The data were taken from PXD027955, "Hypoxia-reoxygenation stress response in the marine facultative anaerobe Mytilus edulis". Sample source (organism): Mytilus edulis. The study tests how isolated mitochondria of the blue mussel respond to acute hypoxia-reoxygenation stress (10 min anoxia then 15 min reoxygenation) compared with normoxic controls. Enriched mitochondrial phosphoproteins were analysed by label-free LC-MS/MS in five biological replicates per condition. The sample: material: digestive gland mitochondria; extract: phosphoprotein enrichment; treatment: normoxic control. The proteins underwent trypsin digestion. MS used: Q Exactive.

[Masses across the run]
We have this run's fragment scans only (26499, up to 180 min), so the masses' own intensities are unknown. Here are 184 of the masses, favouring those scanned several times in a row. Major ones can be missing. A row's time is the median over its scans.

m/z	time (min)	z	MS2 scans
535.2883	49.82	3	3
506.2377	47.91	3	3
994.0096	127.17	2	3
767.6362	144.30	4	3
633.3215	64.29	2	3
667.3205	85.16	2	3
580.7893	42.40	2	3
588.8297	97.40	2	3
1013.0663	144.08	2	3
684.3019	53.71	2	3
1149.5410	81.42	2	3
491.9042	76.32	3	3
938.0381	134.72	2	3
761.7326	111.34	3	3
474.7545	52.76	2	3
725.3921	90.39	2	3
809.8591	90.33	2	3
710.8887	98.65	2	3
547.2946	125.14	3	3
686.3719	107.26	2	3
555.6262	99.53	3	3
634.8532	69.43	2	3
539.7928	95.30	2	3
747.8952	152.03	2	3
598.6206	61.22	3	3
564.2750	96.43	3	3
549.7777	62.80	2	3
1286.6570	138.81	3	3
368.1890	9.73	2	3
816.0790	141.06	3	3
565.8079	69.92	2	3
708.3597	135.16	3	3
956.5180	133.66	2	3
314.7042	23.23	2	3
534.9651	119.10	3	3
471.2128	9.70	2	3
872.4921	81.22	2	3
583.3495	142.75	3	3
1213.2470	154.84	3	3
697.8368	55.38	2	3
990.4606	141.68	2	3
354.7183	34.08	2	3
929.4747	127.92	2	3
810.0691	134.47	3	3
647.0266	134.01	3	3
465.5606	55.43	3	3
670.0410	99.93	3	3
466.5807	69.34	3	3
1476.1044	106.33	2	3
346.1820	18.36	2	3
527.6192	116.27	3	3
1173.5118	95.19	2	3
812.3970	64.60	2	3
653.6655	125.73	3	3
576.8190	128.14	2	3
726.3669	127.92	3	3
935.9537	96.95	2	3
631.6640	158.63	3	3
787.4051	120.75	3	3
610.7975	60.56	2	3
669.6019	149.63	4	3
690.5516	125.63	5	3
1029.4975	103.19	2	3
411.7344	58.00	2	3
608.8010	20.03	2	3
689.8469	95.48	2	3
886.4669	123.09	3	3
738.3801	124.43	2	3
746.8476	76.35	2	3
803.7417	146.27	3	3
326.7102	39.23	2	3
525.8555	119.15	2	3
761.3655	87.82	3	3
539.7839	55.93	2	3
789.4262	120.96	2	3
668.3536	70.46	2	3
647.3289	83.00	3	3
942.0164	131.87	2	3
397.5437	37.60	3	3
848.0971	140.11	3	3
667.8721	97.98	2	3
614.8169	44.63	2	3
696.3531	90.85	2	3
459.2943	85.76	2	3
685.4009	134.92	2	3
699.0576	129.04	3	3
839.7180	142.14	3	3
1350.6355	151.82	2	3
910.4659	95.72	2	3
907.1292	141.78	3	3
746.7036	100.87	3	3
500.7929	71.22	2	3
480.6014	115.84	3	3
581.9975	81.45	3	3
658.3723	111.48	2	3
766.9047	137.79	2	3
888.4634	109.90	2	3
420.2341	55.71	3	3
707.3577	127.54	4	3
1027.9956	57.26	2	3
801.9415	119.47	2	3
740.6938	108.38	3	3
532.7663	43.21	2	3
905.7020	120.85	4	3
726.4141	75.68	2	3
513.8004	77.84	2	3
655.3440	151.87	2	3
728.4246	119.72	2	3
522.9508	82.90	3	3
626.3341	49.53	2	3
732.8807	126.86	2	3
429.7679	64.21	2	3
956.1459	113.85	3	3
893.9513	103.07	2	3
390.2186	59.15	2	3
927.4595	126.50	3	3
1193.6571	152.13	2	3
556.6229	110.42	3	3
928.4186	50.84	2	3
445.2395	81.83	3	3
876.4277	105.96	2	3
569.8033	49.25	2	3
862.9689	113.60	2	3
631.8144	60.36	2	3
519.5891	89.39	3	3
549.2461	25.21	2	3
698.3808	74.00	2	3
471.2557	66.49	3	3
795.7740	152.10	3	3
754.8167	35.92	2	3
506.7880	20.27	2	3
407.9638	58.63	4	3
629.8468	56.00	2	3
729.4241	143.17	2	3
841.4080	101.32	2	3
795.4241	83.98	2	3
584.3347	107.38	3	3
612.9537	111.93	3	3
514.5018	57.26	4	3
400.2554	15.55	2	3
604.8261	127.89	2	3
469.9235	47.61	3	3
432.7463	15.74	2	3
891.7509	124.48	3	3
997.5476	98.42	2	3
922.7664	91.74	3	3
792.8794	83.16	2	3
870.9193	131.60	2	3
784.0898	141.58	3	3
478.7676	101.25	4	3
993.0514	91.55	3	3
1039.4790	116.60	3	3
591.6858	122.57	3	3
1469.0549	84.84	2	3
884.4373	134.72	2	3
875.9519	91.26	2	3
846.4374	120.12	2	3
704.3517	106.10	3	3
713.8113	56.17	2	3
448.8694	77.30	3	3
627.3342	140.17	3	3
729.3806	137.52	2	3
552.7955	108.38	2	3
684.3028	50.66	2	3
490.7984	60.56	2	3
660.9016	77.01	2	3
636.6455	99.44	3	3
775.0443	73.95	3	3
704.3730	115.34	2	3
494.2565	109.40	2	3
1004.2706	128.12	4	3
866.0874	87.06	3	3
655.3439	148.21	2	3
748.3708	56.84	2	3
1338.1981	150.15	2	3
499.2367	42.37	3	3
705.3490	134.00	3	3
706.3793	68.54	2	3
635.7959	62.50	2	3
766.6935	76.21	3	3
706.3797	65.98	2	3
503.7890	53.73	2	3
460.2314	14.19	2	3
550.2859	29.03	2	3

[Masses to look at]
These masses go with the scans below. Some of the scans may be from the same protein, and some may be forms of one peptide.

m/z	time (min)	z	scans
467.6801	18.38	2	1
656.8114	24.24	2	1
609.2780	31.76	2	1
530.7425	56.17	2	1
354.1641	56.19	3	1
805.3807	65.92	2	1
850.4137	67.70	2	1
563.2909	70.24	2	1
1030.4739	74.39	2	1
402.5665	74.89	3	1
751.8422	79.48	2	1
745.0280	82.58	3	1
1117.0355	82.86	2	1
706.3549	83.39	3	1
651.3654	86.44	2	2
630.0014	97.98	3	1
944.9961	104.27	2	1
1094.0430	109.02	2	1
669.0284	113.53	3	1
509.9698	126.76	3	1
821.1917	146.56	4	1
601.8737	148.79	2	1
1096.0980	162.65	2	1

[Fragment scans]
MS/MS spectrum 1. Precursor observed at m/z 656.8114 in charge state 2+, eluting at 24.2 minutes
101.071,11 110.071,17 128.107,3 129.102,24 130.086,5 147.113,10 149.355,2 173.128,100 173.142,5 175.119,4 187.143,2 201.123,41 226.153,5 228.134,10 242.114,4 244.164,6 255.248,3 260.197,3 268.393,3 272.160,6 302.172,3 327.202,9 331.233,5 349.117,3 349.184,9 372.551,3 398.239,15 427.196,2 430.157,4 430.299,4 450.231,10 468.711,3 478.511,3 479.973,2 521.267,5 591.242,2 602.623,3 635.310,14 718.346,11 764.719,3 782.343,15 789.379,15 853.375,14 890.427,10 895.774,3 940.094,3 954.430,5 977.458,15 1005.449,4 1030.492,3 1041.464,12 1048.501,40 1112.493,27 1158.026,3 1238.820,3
Hits:
1. TVASTAM[Oxidation]NATSSR [0.99]
Annotation:
y_1+ 175.12
y_3+ 349.18
y_4+ 450.23
y_5+ 521.27
y_6+ 635.31
y_7+ 782.34
y_8+ 853.38
y_8++ 427.20
y_9+ 954.43
y_10+ 1041.46
y_11+ 1112.49
b_2+ 201.12
b_3+ 272.16
y_7-CH4SO+ 718.35
y_8-CH4SO+ 789.38
y_9-CH4SO+ 890.43
y_9-H2O++ 468.71
y_10-CH4SO+ 977.46
y_11-CH4SO+ 1048.50
a_2+ 173.13
a_3+ 244.16

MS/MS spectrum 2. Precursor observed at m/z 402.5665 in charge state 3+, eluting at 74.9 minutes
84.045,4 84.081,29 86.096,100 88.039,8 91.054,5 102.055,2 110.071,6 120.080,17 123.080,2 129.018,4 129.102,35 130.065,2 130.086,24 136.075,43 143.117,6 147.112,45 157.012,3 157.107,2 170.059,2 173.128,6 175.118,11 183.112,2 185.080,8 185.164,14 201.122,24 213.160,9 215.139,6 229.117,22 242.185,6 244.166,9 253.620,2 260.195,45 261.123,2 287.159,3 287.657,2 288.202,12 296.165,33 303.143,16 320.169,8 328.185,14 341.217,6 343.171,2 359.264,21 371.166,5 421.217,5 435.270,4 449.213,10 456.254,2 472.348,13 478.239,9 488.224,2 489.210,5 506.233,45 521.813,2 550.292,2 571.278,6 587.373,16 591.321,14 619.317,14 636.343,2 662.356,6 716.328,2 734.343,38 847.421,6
Hits:
1. YREGLDLVLK [0.99]
Annotation:
y_1+ 147.11
y_2+ 260.20
y_3+ 359.26
y_4+ 472.35
y_5+ 587.37
y_9++ 521.81
b_2+ 320.17
b_3+ 449.21
b_4+ 506.23
b_4++ 253.62
b_5+ 619.32
b_6+ 734.34
b_7+ 847.42
y_1-H2O+ 129.10
y_1-NH3+ 130.09
y_2-H2O+ 242.19
b_2-NH3+ 303.14
b_4-H2O+ 488.22
b_4-NH3+ 489.21
b_6-H2O+ 716.33
a_3+ 421.22
a_4+ 478.24
a_5+ 591.32
internal LV-CO 185.16
internal LD-CO 201.12
internal LV 213.16
internal LD 229.12
internal DLV 328.19
internal REG 343.17
internal REGL 456.25
immonium E-H2O 84.05
immonium K-NH3 84.08
immonium L/I 86.10
immonium D 88.04
immonium E 102.06
immonium Y 136.08

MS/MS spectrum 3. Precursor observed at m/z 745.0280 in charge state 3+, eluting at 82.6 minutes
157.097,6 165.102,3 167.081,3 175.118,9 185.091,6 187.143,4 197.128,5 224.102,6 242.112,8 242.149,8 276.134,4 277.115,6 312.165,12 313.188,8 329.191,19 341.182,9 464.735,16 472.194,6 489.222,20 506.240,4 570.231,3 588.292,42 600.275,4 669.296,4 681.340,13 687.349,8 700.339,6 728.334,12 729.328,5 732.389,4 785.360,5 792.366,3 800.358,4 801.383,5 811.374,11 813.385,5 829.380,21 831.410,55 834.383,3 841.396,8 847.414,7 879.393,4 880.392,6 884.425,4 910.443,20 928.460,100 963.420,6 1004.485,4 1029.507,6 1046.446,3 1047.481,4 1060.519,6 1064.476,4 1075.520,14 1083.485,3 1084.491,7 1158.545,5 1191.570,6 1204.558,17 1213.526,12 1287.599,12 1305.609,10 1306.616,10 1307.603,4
Hits:
1. AAVYADHTVFETPSGVVC[Carbamidomethyl]PGR [0.99]
Annotation:
y_1+ 175.12
y_3+ 329.19
y_3++ 165.10
y_4+ 489.22
y_5+ 588.29
y_6+ 687.35
y_8+ 831.41
y_10+ 1029.51
y_11+ 1158.55
b_3+ 242.15
b_7+ 728.33
b_8+ 829.38
b_9+ 928.46
b_9++ 464.74
b_10+ 1075.52
b_11+ 1204.56
b_12+ 1305.61
y_3-NH3+ 312.17
y_4-NH3+ 472.19
y_15-NH3++ 813.39
b_8-H2O+ 811.37
b_9-H2O+ 910.44
b_12-H2O+ 1287.60
a_7+ 700.34
a_8+ 801.38
internal GV 157.10
internal PS-H2O 167.08
internal PS 185.09
internal PSG-H2O 224.10
internal PSG 242.11
internal FE 277.12
internal PSGV 341.18
internal PSGVVC[Carbamidomethyl] 600.28
b_12+ isotope 1306.62

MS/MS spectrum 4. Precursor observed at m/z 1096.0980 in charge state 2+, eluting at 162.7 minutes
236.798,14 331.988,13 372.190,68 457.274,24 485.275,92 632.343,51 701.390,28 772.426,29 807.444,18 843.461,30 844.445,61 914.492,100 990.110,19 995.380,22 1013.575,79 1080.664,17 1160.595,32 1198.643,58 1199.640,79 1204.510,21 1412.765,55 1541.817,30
Hits:
1. QLFLFETLNAVAAATGASPLR as its M+1 isotope [0.85]
2. Q[Deamidated]LFLFETLNAVAAATGASPLR [0.05]
Either deamidation, or the instrument picked a heavier isotope.
Annotation, taking the likeliest candidate:
y_7+ 701.39
y_8+ 772.43
y_9+ 843.46
y_10+ 914.49
y_11+ 1013.58
y_13+ 1198.64
y_15+ 1412.77
y_16+ 1541.82
b_3-NH3+ 372.19
b_4-NH3+ 485.28
b_5-NH3+ 632.34
b_10-NH3+ 1160.60
y_13+ isotope 1199.64

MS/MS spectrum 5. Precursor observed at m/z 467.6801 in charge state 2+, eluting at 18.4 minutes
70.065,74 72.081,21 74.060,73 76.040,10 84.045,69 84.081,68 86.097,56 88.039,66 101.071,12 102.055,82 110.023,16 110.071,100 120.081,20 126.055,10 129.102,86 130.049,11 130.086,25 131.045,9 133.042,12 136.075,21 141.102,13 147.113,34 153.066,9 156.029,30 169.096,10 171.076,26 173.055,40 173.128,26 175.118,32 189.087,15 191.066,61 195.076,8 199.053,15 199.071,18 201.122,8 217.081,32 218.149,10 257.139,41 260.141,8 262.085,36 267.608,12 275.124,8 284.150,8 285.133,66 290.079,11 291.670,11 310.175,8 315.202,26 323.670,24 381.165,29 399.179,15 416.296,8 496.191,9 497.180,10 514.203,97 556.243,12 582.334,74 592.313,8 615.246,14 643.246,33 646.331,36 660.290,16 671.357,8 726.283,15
Hits:
1. HFNDETDG [0.99]
Annotation:
y_1+ 76.04
y_2+ 191.07
b_2+ 285.13
b_3+ 399.18
b_4+ 514.20
b_5+ 643.25
y_2-H2O+ 173.06
b_3-H2O+ 381.17
b_4-H2O+ 496.19
b_4-NH3+ 497.18
b_6-H2O+ 726.28
a_2+ 257.14
a_5+ 615.25
immonium T 74.06
immonium E-H2O 84.05
immonium D 88.04
immonium E 102.06
immonium H 110.07
immonium F 120.08

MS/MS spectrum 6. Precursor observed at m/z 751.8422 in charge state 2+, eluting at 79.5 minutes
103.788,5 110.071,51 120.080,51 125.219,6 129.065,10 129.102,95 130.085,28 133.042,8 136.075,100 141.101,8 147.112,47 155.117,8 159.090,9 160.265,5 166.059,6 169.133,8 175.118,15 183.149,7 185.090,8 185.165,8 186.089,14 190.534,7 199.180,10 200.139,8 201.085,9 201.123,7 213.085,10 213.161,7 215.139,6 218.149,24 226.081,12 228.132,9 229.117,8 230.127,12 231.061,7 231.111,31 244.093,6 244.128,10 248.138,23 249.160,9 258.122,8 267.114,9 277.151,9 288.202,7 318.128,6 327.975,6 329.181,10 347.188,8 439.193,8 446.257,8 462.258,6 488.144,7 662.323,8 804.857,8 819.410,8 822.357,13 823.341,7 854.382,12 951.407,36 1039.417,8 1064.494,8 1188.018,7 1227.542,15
Hits:
1. QFYIEC[Carbamidomethyl]TDVEAK [0.99]
Annotation:
y_1+ 147.11
y_2+ 218.15
y_3+ 347.19
y_4+ 446.26
y_6+ 662.32
y_7+ 822.36
y_8+ 951.41
y_9+ 1064.49
y_10+ 1227.54
b_3+ 439.19
y_1-H2O+ 129.10
y_1-NH3+ 130.09
y_2-H2O+ 200.14
y_2-NH3+ 201.12
y_3-H2O+ 329.18
b_2-H2O+ 258.12
b_6-H2O+ 823.34
b_8-H2O+ 1039.42
a_2+ 248.14
internal EA 201.09
internal VE 229.12
internal YI-CO 249.16
internal YI 277.15
immonium F 120.08
immonium C(cam) 133.04
immonium Y 136.08

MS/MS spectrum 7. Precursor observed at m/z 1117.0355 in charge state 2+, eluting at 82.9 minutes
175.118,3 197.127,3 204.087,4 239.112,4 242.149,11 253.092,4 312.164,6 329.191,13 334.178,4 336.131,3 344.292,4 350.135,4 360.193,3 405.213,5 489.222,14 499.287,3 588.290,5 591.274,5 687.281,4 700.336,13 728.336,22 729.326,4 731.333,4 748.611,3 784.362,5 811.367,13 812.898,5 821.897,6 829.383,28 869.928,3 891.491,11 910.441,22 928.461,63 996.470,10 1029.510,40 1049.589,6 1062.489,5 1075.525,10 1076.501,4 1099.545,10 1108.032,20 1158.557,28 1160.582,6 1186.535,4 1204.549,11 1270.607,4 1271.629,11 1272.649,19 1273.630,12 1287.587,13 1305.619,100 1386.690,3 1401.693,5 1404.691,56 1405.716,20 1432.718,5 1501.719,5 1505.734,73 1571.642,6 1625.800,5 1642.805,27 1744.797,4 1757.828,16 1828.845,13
The same neutral mass as scan 3, at another charge and at about the same time. Shared peaks include that scan's b_11+, b_12+, y_1+, y_3+, y_4+, y_5+, y_10+ and y_11+.
Hits:
1. AAVYADHTVFETPSGVVC[Carbamidomethyl]PGR [0.99]
Annotation:
y_1+ 175.12
y_3+ 329.19
y_4+ 489.22
y_5+ 588.29
y_10+ 1029.51
y_11+ 1158.56
y_13+ 1404.69
y_14+ 1505.73
y_15+ 1642.81
y_15++ 821.90
y_16+ 1757.83
y_17+ 1828.85
y_18++ 996.47
b_3+ 242.15
b_4+ 405.21
b_6+ 591.27
b_7+ 728.34
b_8+ 829.38
b_9+ 928.46
b_10+ 1075.53
b_11+ 1204.55
b_12+ 1305.62
y_3-NH3+ 312.16
y_13-H2O+ 1386.69
y_15-NH3+ 1625.80
y_15-H2O++ 812.90
b_8-H2O+ 811.37
b_9-H2O+ 910.44
b_11-H2O+ 1186.54
b_12-H2O+ 1287.59
a_7+ 700.34
precursor-H2O++ 1108.03
internal HT 239.11
internal DH 253.09
internal AVY 334.18
internal YAD 350.14

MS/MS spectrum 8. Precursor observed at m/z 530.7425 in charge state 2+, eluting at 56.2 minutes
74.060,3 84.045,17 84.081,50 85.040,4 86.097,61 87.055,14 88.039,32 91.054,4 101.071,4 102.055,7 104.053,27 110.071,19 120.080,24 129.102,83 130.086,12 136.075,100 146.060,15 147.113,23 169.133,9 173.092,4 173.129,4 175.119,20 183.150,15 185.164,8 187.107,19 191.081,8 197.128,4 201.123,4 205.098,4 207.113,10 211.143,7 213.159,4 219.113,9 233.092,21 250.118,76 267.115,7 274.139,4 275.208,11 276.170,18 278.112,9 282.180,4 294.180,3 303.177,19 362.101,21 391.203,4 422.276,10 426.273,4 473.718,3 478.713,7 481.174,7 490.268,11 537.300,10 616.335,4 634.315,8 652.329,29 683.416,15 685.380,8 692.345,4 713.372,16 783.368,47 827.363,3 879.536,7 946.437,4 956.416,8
Hits:
1. NYMDDFKK [0.99]
Annotation:
y_1+ 147.11
y_2+ 275.21
y_3+ 422.28
y_4+ 537.30
y_5+ 652.33
y_6+ 783.37
y_7+ 946.44
y_7++ 473.72
b_2+ 278.11
y_1-H2O+ 129.10
y_1-NH3+ 130.09
y_5-H2O+ 634.32
a_1+ 87.06
a_2+ 250.12
internal MDD 362.10
immonium K-NH3 84.08
immonium D 88.04
immonium M 104.05
immonium F 120.08
immonium Y 136.08

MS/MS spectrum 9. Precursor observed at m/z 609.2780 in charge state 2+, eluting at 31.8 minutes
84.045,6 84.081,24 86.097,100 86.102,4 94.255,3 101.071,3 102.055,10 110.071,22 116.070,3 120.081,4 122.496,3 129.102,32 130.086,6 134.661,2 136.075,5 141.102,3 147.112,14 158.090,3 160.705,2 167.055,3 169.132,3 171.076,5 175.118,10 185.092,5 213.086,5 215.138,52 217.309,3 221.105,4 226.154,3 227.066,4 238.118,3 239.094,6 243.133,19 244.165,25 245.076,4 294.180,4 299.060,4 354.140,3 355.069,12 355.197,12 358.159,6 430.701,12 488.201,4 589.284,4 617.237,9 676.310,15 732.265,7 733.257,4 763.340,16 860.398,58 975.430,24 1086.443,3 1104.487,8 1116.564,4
Hits:
1. IEDPSSTDEPK [0.99]
Annotation:
y_1+ 147.11
y_2+ 244.17
y_5+ 589.28
y_6+ 676.31
y_7+ 763.34
y_8+ 860.40
y_8++ 430.70
y_9+ 975.43
y_10+ 1104.49
b_2+ 243.13
b_3+ 358.16
y_1-H2O+ 129.10
y_1-NH3+ 130.09
y_2-H2O+ 226.15
y_3-H2O+ 355.20
y_10-H2O+ 1086.44
a_2+ 215.14
internal PS 185.09
internal DP 213.09
internal ED-H2O 227.07
internal ED 245.08
internal PSSTD 488.20
internal PSSTDE 617.24
immonium E-H2O 84.05
immonium K-NH3 84.08
immonium L/I 86.10
immonium E 102.06

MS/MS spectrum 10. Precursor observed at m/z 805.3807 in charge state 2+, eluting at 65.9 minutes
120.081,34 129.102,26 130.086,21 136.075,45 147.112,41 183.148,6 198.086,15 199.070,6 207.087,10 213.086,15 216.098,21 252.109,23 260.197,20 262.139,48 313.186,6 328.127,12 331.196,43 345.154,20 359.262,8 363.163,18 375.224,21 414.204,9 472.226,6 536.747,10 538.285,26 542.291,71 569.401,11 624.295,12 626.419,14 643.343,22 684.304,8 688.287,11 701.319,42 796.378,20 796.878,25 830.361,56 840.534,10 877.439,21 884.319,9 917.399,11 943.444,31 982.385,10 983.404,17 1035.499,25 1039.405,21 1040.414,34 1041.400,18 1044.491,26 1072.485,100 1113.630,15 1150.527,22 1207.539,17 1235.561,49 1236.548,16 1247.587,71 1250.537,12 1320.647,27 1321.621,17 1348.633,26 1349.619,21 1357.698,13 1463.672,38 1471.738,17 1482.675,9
Hits:
1. QSFPDGTAYTPNPSK [0.99]
Annotation:
y_1+ 147.11
y_3+ 331.20
y_5+ 542.29
y_6+ 643.34
y_8+ 877.44
y_10+ 1035.50
y_11+ 1150.53
y_12+ 1247.59
y_12++ 624.30
b_2+ 216.10
b_3+ 363.16
y_1-H2O+ 129.10
y_1-NH3+ 130.09
y_3-H2O+ 313.19
b_2-H2O+ 198.09
b_2-NH3+ 199.07
b_3-H2O+ 345.15
precursor-H2O++ 796.38
immonium F 120.08
immonium Y 136.08
precursor-H2O++ isotope 796.88
Probable co-eluting peptide: RQETADELEYLDK [z=2] - y_2+ 262.14, y_3+ 375.22, y_4+ 538.29, b_6+ 701.32, b_7+ 830.36, b_8+ 943.44, b_9+ 1072.49, b_11+ 1348.63

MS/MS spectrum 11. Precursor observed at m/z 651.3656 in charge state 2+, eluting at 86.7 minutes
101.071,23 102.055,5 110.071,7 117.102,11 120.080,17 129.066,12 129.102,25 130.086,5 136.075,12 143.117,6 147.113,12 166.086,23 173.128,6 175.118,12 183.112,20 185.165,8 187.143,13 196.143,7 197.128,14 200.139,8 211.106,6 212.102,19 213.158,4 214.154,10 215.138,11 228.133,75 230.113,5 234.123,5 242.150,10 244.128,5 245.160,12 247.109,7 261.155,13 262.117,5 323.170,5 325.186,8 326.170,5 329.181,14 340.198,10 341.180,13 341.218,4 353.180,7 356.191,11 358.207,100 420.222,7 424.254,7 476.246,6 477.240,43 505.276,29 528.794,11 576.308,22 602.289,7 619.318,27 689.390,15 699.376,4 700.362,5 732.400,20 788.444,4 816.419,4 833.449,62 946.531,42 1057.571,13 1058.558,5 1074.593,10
Hits:
1. GAVQITLNFPNK [0.50]
2. GAVQITINFPNK [0.50]
The sequence fits with Ile and with Leu.
Annotation, taking the likeliest candidate:
y_1+ 147.11
y_2+ 261.16
y_3+ 358.21
y_4+ 505.28
y_5+ 619.32
y_6+ 732.40
y_7+ 833.45
y_8+ 946.53
y_9+ 1074.59
b_2+ 129.07
b_3+ 228.13
b_4+ 356.19
y_1-H2O+ 129.10
y_1-NH3+ 130.09
y_2-NH3+ 244.13
y_3-H2O+ 340.20
y_3-NH3+ 341.18
y_5-NH3+ 602.29
y_7-NH3+ 816.42
y_9-NH3+ 1057.57
y_9-H2O++ 528.79
a_2+ 101.07
a_3+ 200.14
internal IT-CO 187.14
internal IT-H2O 197.13
internal PN 212.10
internal QI-CO 214.15
internal IT 215.14
internal NF-CO 234.12
internal QI 242.15
internal NF 262.12
internal TLN 329.18
internal VQI 341.22
internal TLNF 476.25
immonium F 120.08

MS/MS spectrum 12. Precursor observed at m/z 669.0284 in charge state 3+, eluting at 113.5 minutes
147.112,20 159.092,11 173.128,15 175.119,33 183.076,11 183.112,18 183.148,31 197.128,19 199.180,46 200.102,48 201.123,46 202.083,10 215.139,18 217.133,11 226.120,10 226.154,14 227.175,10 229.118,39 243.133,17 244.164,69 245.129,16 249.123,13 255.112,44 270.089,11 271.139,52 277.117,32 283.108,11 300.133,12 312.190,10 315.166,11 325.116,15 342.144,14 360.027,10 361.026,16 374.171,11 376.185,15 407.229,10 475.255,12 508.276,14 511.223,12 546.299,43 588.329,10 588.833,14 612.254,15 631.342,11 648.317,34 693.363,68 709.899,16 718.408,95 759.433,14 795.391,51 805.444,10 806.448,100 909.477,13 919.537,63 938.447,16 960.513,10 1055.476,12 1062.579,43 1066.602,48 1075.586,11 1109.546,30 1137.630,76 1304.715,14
Hits:
1. NPFEVLELDTKPITYPK as its M+1 isotope [0.98]
Annotation:
y_1+ 147.11
y_2+ 244.16
y_3+ 407.23
y_4+ 508.28
y_6+ 718.41
y_9+ 1062.58
y_10++ 588.33
y_11+ 1304.72
y_2-H2O+ 226.15
b_3-NH3+ 342.14
y_10++ isotope 588.83

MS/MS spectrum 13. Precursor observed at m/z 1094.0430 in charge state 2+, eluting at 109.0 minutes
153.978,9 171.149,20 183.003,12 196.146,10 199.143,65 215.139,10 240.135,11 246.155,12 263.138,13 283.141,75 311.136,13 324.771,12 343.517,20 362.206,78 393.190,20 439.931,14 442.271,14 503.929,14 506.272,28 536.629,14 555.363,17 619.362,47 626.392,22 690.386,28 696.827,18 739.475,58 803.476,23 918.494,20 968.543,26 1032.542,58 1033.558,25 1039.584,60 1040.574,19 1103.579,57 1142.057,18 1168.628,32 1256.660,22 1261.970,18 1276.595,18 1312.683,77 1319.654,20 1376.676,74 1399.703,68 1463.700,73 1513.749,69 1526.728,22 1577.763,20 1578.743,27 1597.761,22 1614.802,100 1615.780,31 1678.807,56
Hits:
1. VVYFTNSGSEANDLALLM[Oxidation]AR [0.99]
Annotation:
y_2+ 246.16
y_3+ 393.19
y_4+ 506.27
y_5+ 619.36
y_6+ 690.39
y_7+ 803.48
y_8+ 918.49
y_9+ 1032.54
y_10+ 1103.58
y_12+ 1319.65
y_13+ 1376.68
y_14+ 1463.70
y_15+ 1577.76
y_16+ 1678.81
b_2+ 199.14
b_3+ 362.21
y_6-CH4SO+ 626.39
y_7-CH4SO+ 739.48
y_9-CH4SO+ 968.54
y_10-CH4SO+ 1039.58
y_11-CH4SO+ 1168.63
y_13-CH4SO+ 1312.68
y_14-CH4SO+ 1399.70
y_15-CH4SO+ 1513.75
y_16-CH4SO+ 1614.80
a_2+ 171.15
internal VY 263.14
internal YF-CO 283.14
internal YF 311.14

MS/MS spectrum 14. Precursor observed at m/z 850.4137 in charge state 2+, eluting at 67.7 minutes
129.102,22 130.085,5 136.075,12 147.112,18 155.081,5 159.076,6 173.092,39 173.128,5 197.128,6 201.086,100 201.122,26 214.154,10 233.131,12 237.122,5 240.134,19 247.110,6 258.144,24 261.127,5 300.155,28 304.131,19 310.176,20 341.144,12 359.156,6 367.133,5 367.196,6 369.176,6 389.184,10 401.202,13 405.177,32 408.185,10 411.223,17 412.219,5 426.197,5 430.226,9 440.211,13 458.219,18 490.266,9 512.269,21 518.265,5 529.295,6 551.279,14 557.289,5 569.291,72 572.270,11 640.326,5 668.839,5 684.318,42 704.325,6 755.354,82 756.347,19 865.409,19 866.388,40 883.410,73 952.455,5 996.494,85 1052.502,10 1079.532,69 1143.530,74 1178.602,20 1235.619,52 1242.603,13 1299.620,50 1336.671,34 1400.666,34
Hits:
1. AEVTGVMIQSDGTTYK [0.99]
Annotation:
y_1+ 147.11
y_2+ 310.18
y_3+ 411.22
y_4+ 512.27
y_5+ 569.29
y_6+ 684.32
y_10+ 1143.53
y_10++ 572.27
y_11+ 1242.60
y_12+ 1299.62
y_13+ 1400.67
b_2+ 201.09
b_3+ 300.16
b_4+ 401.20
b_5+ 458.22
b_6+ 557.29
y_1-H2O+ 129.10
y_1-NH3+ 130.09
y_5-H2O+ 551.28
b_5-H2O+ 440.21
a_2+ 173.09
a_5+ 430.23
a_6+ 529.30
internal TG 159.08
internal VT-CO 173.13
internal VT 201.12
internal VTG-H2O 240.13
internal VTG 258.14
internal TGVM 389.18
immonium Y 136.08

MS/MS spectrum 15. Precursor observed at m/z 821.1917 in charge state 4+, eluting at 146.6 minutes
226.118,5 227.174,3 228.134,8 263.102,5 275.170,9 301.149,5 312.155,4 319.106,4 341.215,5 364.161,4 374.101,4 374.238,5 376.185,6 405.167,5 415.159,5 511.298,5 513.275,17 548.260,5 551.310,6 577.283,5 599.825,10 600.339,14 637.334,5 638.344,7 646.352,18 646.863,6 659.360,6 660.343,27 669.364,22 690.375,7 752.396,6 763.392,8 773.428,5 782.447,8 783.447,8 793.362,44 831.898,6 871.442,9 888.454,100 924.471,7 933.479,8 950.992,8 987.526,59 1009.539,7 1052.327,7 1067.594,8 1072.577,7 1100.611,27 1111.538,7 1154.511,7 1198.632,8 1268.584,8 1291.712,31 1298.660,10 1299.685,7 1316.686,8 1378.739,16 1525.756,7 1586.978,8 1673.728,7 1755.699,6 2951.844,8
Hits:
1. RNELFLDVLESVNLLM[Oxidation]SPQGQVLSAHVAGK as its M+1 isotope [0.98]
Annotation:
y_3+ 275.17
y_4+ 374.24
y_5+ 511.30
y_7+ 669.36
y_8+ 782.45
y_13+ 1291.71
y_13++ 646.35
y_14+ 1378.74
y_15+ 1525.76
y_15++ 763.39
b_4+ 513.28
b_5+ 660.34
b_6+ 773.43
b_7+ 888.45
b_8+ 987.53
b_9+ 1100.61
b_11+ 1316.69
b_11-H2O+ 1298.66
internal PQ 226.12
internal LL 227.17
internal NL 228.13
internal SVN 301.15
internal NLL 341.22
internal FLD 376.19
y_8+ isotope 783.45

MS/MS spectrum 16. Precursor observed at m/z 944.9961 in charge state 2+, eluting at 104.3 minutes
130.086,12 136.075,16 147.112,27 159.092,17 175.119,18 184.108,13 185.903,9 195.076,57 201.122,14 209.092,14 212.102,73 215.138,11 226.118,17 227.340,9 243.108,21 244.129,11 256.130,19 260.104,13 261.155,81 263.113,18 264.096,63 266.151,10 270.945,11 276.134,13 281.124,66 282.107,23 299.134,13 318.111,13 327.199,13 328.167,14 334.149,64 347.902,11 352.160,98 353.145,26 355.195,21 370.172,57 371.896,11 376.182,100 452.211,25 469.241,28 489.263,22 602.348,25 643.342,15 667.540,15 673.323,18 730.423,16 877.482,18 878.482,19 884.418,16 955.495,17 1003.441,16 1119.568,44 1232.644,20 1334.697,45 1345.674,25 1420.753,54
Hits:
1. NPSAVSTLNQFQLLN[Deamidated]NK [0.95]
Annotation:
y_1+ 147.11
y_2+ 261.16
y_3+ 376.18
y_4+ 489.26
y_5+ 602.35
y_7+ 877.48
y_9+ 1119.57
y_10+ 1232.64
y_12+ 1420.75
b_2+ 212.10
b_3+ 299.13
b_4+ 370.17
b_5+ 469.24
y_1-NH3+ 130.09
y_2-NH3+ 244.13
b_2-NH3+ 195.08
b_3-H2O+ 281.12
b_3-NH3+ 282.11
b_4-H2O+ 352.16
b_4-NH3+ 353.15
b_5-NH3+ 452.21
a_2+ 184.11
internal TL 215.14
internal NQ 243.11
internal PSA 256.13
internal QF 276.13
internal PSAV 355.20
y_7+ isotope 878.48

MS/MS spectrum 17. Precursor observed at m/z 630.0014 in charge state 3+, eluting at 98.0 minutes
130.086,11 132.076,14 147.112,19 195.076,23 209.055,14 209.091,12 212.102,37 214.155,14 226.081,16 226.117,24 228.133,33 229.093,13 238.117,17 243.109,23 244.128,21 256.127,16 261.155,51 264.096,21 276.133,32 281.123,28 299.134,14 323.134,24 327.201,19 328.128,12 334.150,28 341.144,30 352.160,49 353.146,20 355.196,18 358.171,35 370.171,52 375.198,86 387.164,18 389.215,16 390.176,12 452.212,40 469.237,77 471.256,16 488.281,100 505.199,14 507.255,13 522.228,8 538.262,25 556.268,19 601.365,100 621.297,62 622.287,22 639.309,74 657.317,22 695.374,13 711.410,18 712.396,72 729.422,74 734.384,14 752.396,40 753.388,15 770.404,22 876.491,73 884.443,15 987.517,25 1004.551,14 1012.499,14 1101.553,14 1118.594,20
Against scan 16, this peptide measures about 1.00 Da lighter. The peaks in common include that scan's b_2+, b_3+, b_4+, b_5+, y_1+ and y_2+. Moved by the same mass: that scan's y_3+ to 375.20, y_5+ to 601.37, y_7+ to 876.49, y_9+ to 1118.59.
Hits:
1. NPSAVSTLNQFQLLNNK [0.85]
2. PNSAVSTLNQFQLLNNK [0.10]
These differ by one swap of neighbours.
Annotation, taking the likeliest candidate:
y_1+ 147.11
y_2+ 261.16
y_3+ 375.20
y_4+ 488.28
y_5+ 601.37
y_6+ 729.42
y_7+ 876.49
y_8+ 1004.55
y_9+ 1118.59
b_2+ 212.10
b_3+ 299.13
b_4+ 370.17
b_5+ 469.24
b_6+ 556.27
b_7+ 657.32
b_8+ 770.40
b_9+ 884.44
b_10+ 1012.50
y_1-NH3+ 130.09
y_2-NH3+ 244.13
y_3-NH3+ 358.17
y_4-NH3+ 471.26
y_6-NH3+ 712.40
y_8-NH3+ 987.52
b_2-NH3+ 195.08
b_3-H2O+ 281.12
b_4-H2O+ 352.16
b_4-NH3+ 353.15
b_5-NH3+ 452.21
b_6-H2O+ 538.26
b_7-H2O+ 639.31
b_8-H2O+ 752.40
internal LN 228.13
internal NN 229.09
internal PSA-H2O 238.12
internal NQ 243.11
internal PSA 256.13
internal QF 276.13
internal PSAV 355.20
internal FQL 389.22
internal NQF 390.18

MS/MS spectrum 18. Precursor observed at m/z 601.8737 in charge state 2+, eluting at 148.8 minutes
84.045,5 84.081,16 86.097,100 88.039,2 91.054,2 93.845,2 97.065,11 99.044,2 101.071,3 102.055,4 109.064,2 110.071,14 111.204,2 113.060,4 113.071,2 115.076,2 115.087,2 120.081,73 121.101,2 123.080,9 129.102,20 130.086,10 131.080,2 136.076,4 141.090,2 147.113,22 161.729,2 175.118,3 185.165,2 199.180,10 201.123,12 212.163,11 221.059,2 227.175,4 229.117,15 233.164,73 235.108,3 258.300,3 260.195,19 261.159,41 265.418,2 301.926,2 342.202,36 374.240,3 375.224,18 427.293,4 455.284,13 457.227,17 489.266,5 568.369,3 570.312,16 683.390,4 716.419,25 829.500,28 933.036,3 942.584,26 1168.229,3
Hits:
1. LFIIDLIDIK [0.98]
Annotation:
y_1+ 147.11
y_2+ 260.20
y_3+ 375.22
y_6+ 716.42
y_7+ 829.50
y_8+ 942.58
b_2+ 261.16
b_3+ 374.24
y_1-H2O+ 129.10
y_1-NH3+ 130.09
a_2+ 233.16
internal II-CO 199.18
internal ID-CO 201.12
internal II 227.18
internal ID 229.12
internal IID 342.20
internal IIDL 455.28
internal DLID 457.23
internal FIID 489.27
immonium K-NH3 84.08
immonium L/I 86.10
immonium D 88.04
immonium F 120.08

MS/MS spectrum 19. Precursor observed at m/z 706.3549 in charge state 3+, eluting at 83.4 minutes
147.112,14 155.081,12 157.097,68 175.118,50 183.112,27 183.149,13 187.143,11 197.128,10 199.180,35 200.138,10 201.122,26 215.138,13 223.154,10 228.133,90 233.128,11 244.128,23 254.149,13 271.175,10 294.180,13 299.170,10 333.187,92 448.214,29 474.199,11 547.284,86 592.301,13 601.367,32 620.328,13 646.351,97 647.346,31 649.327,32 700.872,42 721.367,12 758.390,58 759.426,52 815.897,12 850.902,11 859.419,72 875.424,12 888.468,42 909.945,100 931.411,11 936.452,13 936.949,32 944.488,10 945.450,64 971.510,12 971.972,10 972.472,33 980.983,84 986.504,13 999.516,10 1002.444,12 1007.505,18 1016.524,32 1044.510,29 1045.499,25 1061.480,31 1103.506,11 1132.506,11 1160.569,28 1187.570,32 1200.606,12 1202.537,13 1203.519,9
Hits:
1. GVAATSDDREVQELVVDSAR [0.75]
2. another sequence or form [0.25]
Annotation:
y_1+ 175.12
y_3+ 333.19
y_4+ 448.21
y_5+ 547.28
y_6+ 646.35
y_7+ 759.43
y_8+ 888.47
y_9+ 1016.52
y_12++ 700.87
y_13++ 758.39
y_14++ 815.90
y_15++ 859.42
y_16++ 909.95
y_17++ 945.45
y_18++ 980.98
b_2+ 157.10
b_3+ 228.13
b_4+ 299.17
b_10+ 1002.44
b_18++ 936.45
b_19++ 971.97
y_9-NH3+ 999.52
y_15-NH3++ 850.90
y_17-NH3++ 936.95
y_18-NH3++ 972.47
a_3+ 200.14
a_4+ 271.18
internal AAT 244.13

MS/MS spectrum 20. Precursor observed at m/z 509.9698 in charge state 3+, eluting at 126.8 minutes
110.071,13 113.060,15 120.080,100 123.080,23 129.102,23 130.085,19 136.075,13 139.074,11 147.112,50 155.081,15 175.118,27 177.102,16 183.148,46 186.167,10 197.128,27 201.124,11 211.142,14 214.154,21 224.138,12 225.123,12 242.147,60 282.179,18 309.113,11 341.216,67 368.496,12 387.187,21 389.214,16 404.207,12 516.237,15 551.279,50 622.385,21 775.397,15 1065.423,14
Hits:
1. QLVPIAIQLFQEK as its M+1 isotope [0.99]
Annotation:
y_1+ 147.11
y_3+ 404.21
y_4+ 551.28
b_2+ 242.15
b_3+ 341.22
b_6+ 622.39
y_1-H2O+ 129.10
y_1-NH3+ 130.09
y_3-NH3+ 387.19
y_6-NH3+ 775.40
b_2-H2O+ 224.14
b_2-NH3+ 225.12
a_2+ 214.15
internal PI-CO 183.15
internal VP 197.13
internal PI 211.14
internal PIA 282.18
internal QLF 389.21
immonium F 120.08

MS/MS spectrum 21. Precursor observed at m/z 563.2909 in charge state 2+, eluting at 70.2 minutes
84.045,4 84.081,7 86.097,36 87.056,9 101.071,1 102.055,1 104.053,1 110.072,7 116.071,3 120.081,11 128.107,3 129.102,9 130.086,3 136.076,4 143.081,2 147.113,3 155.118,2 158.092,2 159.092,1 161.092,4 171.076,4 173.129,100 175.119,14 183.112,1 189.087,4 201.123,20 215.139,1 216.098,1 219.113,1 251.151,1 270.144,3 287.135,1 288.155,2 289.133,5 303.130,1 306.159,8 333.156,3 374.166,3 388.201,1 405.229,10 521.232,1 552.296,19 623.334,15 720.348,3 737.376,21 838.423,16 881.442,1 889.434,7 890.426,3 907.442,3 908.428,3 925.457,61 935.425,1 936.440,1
Hits:
1. SLSTNAFVMR [0.99]
Annotation:
y_1+ 175.12
y_2+ 306.16
y_3+ 405.23
y_4+ 552.30
y_5+ 623.33
y_6+ 737.38
y_7+ 838.42
y_8+ 925.46
b_2+ 201.12
b_3+ 288.16
y_1-NH3+ 158.09
y_2-NH3+ 289.13
y_3-NH3+ 388.20
y_6-NH3+ 720.35
y_8-H2O+ 907.44
y_8-NH3+ 908.43
b_2-H2O+ 183.11
b_3-H2O+ 270.14
a_2+ 173.13
internal ST-CO 161.09
internal ST-H2O 171.08
internal ST 189.09
internal TN 216.10
internal AF 219.11
internal TNA 287.14
internal STN 303.13
internal NAF 333.16
internal STNA 374.17
immonium L/I 86.10
immonium N 87.06
immonium M 104.05
immonium F 120.08

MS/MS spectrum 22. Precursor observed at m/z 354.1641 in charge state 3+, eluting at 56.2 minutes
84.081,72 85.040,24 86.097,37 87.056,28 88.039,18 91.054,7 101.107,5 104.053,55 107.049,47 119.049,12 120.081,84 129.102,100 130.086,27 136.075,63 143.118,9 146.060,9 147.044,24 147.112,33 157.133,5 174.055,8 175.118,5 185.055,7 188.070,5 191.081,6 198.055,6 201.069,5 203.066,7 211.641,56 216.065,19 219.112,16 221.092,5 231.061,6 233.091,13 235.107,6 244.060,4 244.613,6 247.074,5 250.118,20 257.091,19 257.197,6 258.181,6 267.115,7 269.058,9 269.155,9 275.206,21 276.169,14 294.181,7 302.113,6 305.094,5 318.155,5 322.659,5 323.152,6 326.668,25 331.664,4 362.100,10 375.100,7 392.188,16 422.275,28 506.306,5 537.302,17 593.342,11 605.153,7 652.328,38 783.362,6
Same neutral mass as scan 8, at another charge and at about the same time. Shared peaks include that scan's y_1+, y_2+, y_3+, y_4+, y_5+ and y_6+.
Hits:
1. NYMDDFKK [0.99]
Annotation:
y_1+ 147.11
y_2+ 275.21
y_3+ 422.28
y_3++ 211.64
y_4+ 537.30
y_4++ 269.16
y_5+ 652.33
y_5++ 326.67
y_6+ 783.36
y_6++ 392.19
y_1-H2O+ 129.10
y_1-NH3+ 130.09
y_2-H2O+ 257.20
y_2-NH3+ 258.18
y_5-NH3++ 318.16
a_1+ 87.06
a_2+ 250.12
internal DD-CO 203.07
internal DD 231.06
internal MD 247.07
internal FK 276.17
internal MDD 362.10
immonium K-NH3 84.08
immonium D 88.04
immonium K 101.11
immonium M 104.05
immonium F 120.08
immonium Y 136.08

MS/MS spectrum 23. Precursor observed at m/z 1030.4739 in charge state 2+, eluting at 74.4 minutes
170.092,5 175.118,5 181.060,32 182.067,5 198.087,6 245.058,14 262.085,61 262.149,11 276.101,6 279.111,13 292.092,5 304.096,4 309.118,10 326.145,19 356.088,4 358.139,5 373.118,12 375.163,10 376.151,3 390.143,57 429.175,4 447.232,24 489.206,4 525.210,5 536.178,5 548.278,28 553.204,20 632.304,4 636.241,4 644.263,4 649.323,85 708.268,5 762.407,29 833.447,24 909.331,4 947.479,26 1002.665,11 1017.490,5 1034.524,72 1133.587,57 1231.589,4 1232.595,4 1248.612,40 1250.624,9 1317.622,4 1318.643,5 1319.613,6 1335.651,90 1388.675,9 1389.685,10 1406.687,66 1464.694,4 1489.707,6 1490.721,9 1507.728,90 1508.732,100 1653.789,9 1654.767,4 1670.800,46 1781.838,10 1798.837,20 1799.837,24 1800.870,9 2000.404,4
Hits:
1. NM[Oxidation]QYTASDVSNAITTGQSR [0.99]
Annotation:
y_1+ 175.12
y_2+ 262.15
y_4+ 447.23
y_5+ 548.28
y_6+ 649.32
y_7+ 762.41
y_8+ 833.45
y_9+ 947.48
y_10+ 1034.52
y_11+ 1133.59
y_12+ 1248.61
y_13+ 1335.65
y_14+ 1406.69
y_15+ 1507.73
y_16+ 1670.80
y_17+ 1798.84
b_2+ 262.09
b_3+ 390.14
b_4+ 553.20
y_6-NH3+ 632.30
y_10-NH3+ 1017.49
y_12-NH3+ 1231.59
y_13-H2O+ 1317.62
y_14-H2O+ 1388.68
y_15-H2O+ 1489.71
y_15-NH3+ 1490.72
y_17-NH3+ 1781.84
b_2-CH4SO+ 198.09
b_2-NH3+ 245.06
b_3-CH4SO+ 326.15
b_3-NH3+ 373.12
b_4-CH4SO+ 489.21
b_4-NH3+ 536.18
b_5-H2O+ 636.24
b_6-NH3+ 708.27
b_8-H2O+ 909.33
a_4+ 525.21
internal M[Oxidation]Q 276.10
y_12-NH3+ isotope 1232.60
y_14-H2O+ isotope 1389.69
y_15+ isotope 1508.73
y_17+ isotope 1799.84

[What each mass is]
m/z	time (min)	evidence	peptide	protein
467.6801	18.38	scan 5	HFNDETDG	Apple domain-containing protein (A0A8S3UQX7)
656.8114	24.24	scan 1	TVASTAM[Oxidation]NATSSR	Kinesin motor domain-containing protein (A0A8S3R416)
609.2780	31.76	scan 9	IEDPSSTDEPK	Kinesin motor domain-containing protein (A0A8S3R416)
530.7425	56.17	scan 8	NYMDDFKK	Apple domain-containing protein (A0A8S3UQX7)
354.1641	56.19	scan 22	NYMDDFKK	Apple domain-containing protein (A0A8S3UQX7)
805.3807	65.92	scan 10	QSFPDGTAYTPNPSK	Apple domain-containing protein (A0A8S3UQX7)
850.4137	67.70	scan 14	AEVTGVMIQSDGTTYK	Apple domain-containing protein (A0A8S3UQX7)
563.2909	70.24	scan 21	SLSTNAFVMR	Apple domain-containing protein (A0A8S3UQX7)
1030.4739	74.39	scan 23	NM[Oxidation]QYTASDVSNAITTGQSR	Apple domain-containing protein (A0A8S3UQX7)
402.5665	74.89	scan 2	YREGLDLVLK	ABC transporter domain-containing protein (A0A8S3VKU3)
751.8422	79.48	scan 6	QFYIEC[Carbamidomethyl]TDVEAK	RNA helicase (A0A8S3PUI8)
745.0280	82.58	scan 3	AAVYADHTVFETPSGVVC[Carbamidomethyl]PGR	Apple domain-containing protein (A0A8S3UQX7)
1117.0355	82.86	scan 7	AAVYADHTVFETPSGVVC[Carbamidomethyl]PGR	Apple domain-containing protein (A0A8S3UQX7)
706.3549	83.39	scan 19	GVAATSDDREVQELVVDSAR (uncertain)	-
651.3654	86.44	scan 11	GAVQITLNFPNK (I or L uncertain)	Apple domain-containing protein (A0A8S3UQX7)
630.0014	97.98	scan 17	NPSAVSTLNQFQLLNNK	Apple domain-containing protein (A0A8S3UQX7)
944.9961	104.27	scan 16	NPSAVSTLNQFQLLN[Deamidated]NK	Apple domain-containing protein (A0A8S3UQX7)
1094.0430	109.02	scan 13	VVYFTNSGSEANDLALLM[Oxidation]AR	Alanine--glyoxylate aminotransferase 2, mitochondrial (A0A8S3VH07)
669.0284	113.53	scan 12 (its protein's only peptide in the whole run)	NPFEVLELDTKPITYPK as its M+1 isotope	RSPRY1 (A0A8S3SE68) (rests on one peptide)
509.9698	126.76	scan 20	QLVPIAIQLFQEK as its M+1 isotope	ALOX5 (A0A8S3RGS5)
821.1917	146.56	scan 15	RNELFLDVLESVNLLM[Oxidation]SPQGQVLSAHVAGK as its M+1 isotope	RNA helicase (A0A8S3PUI8)
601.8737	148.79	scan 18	LFIIDLIDIK	ALOX5 (A0A8S3RGS5)
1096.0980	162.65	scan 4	QLFLFETLNAVAAATGASPLR as its M+1 isotope	Apple domain-containing protein (A0A8S3UQX7)

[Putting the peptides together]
- Scans 1 and 9: 2 peptides of Kinesin motor domain-containing protein (MEDL_16488, A0A8S3R416). These scans cover residues 8-18 and 190-202 of its 372 residues.
- Scans 3, 4, 5, 7, 8, 10, 11, 14, 16, 17, 21, 22 and 23: 10 peptides of Apple domain-containing protein (MEDL_58046, A0A8S3UQX7). These scans cover residues 34-49, 61-81, 178-187, 323-343, 471-518, 667-674, 746-760 and 816-823 of its 823 residues.
- Scans 6 and 15: 2 peptides of RNA helicase (MEDL_2870, A0A8S3PUI8). These scans cover residues 168-197 and 1322-1333 of its 1494 residues.
- Scans 18 and 20: 2 peptides of ALOX5 (MEDL_18743, A0A8S3RGS5). These scans cover residues 140-149 and 174-186 of its 530 residues.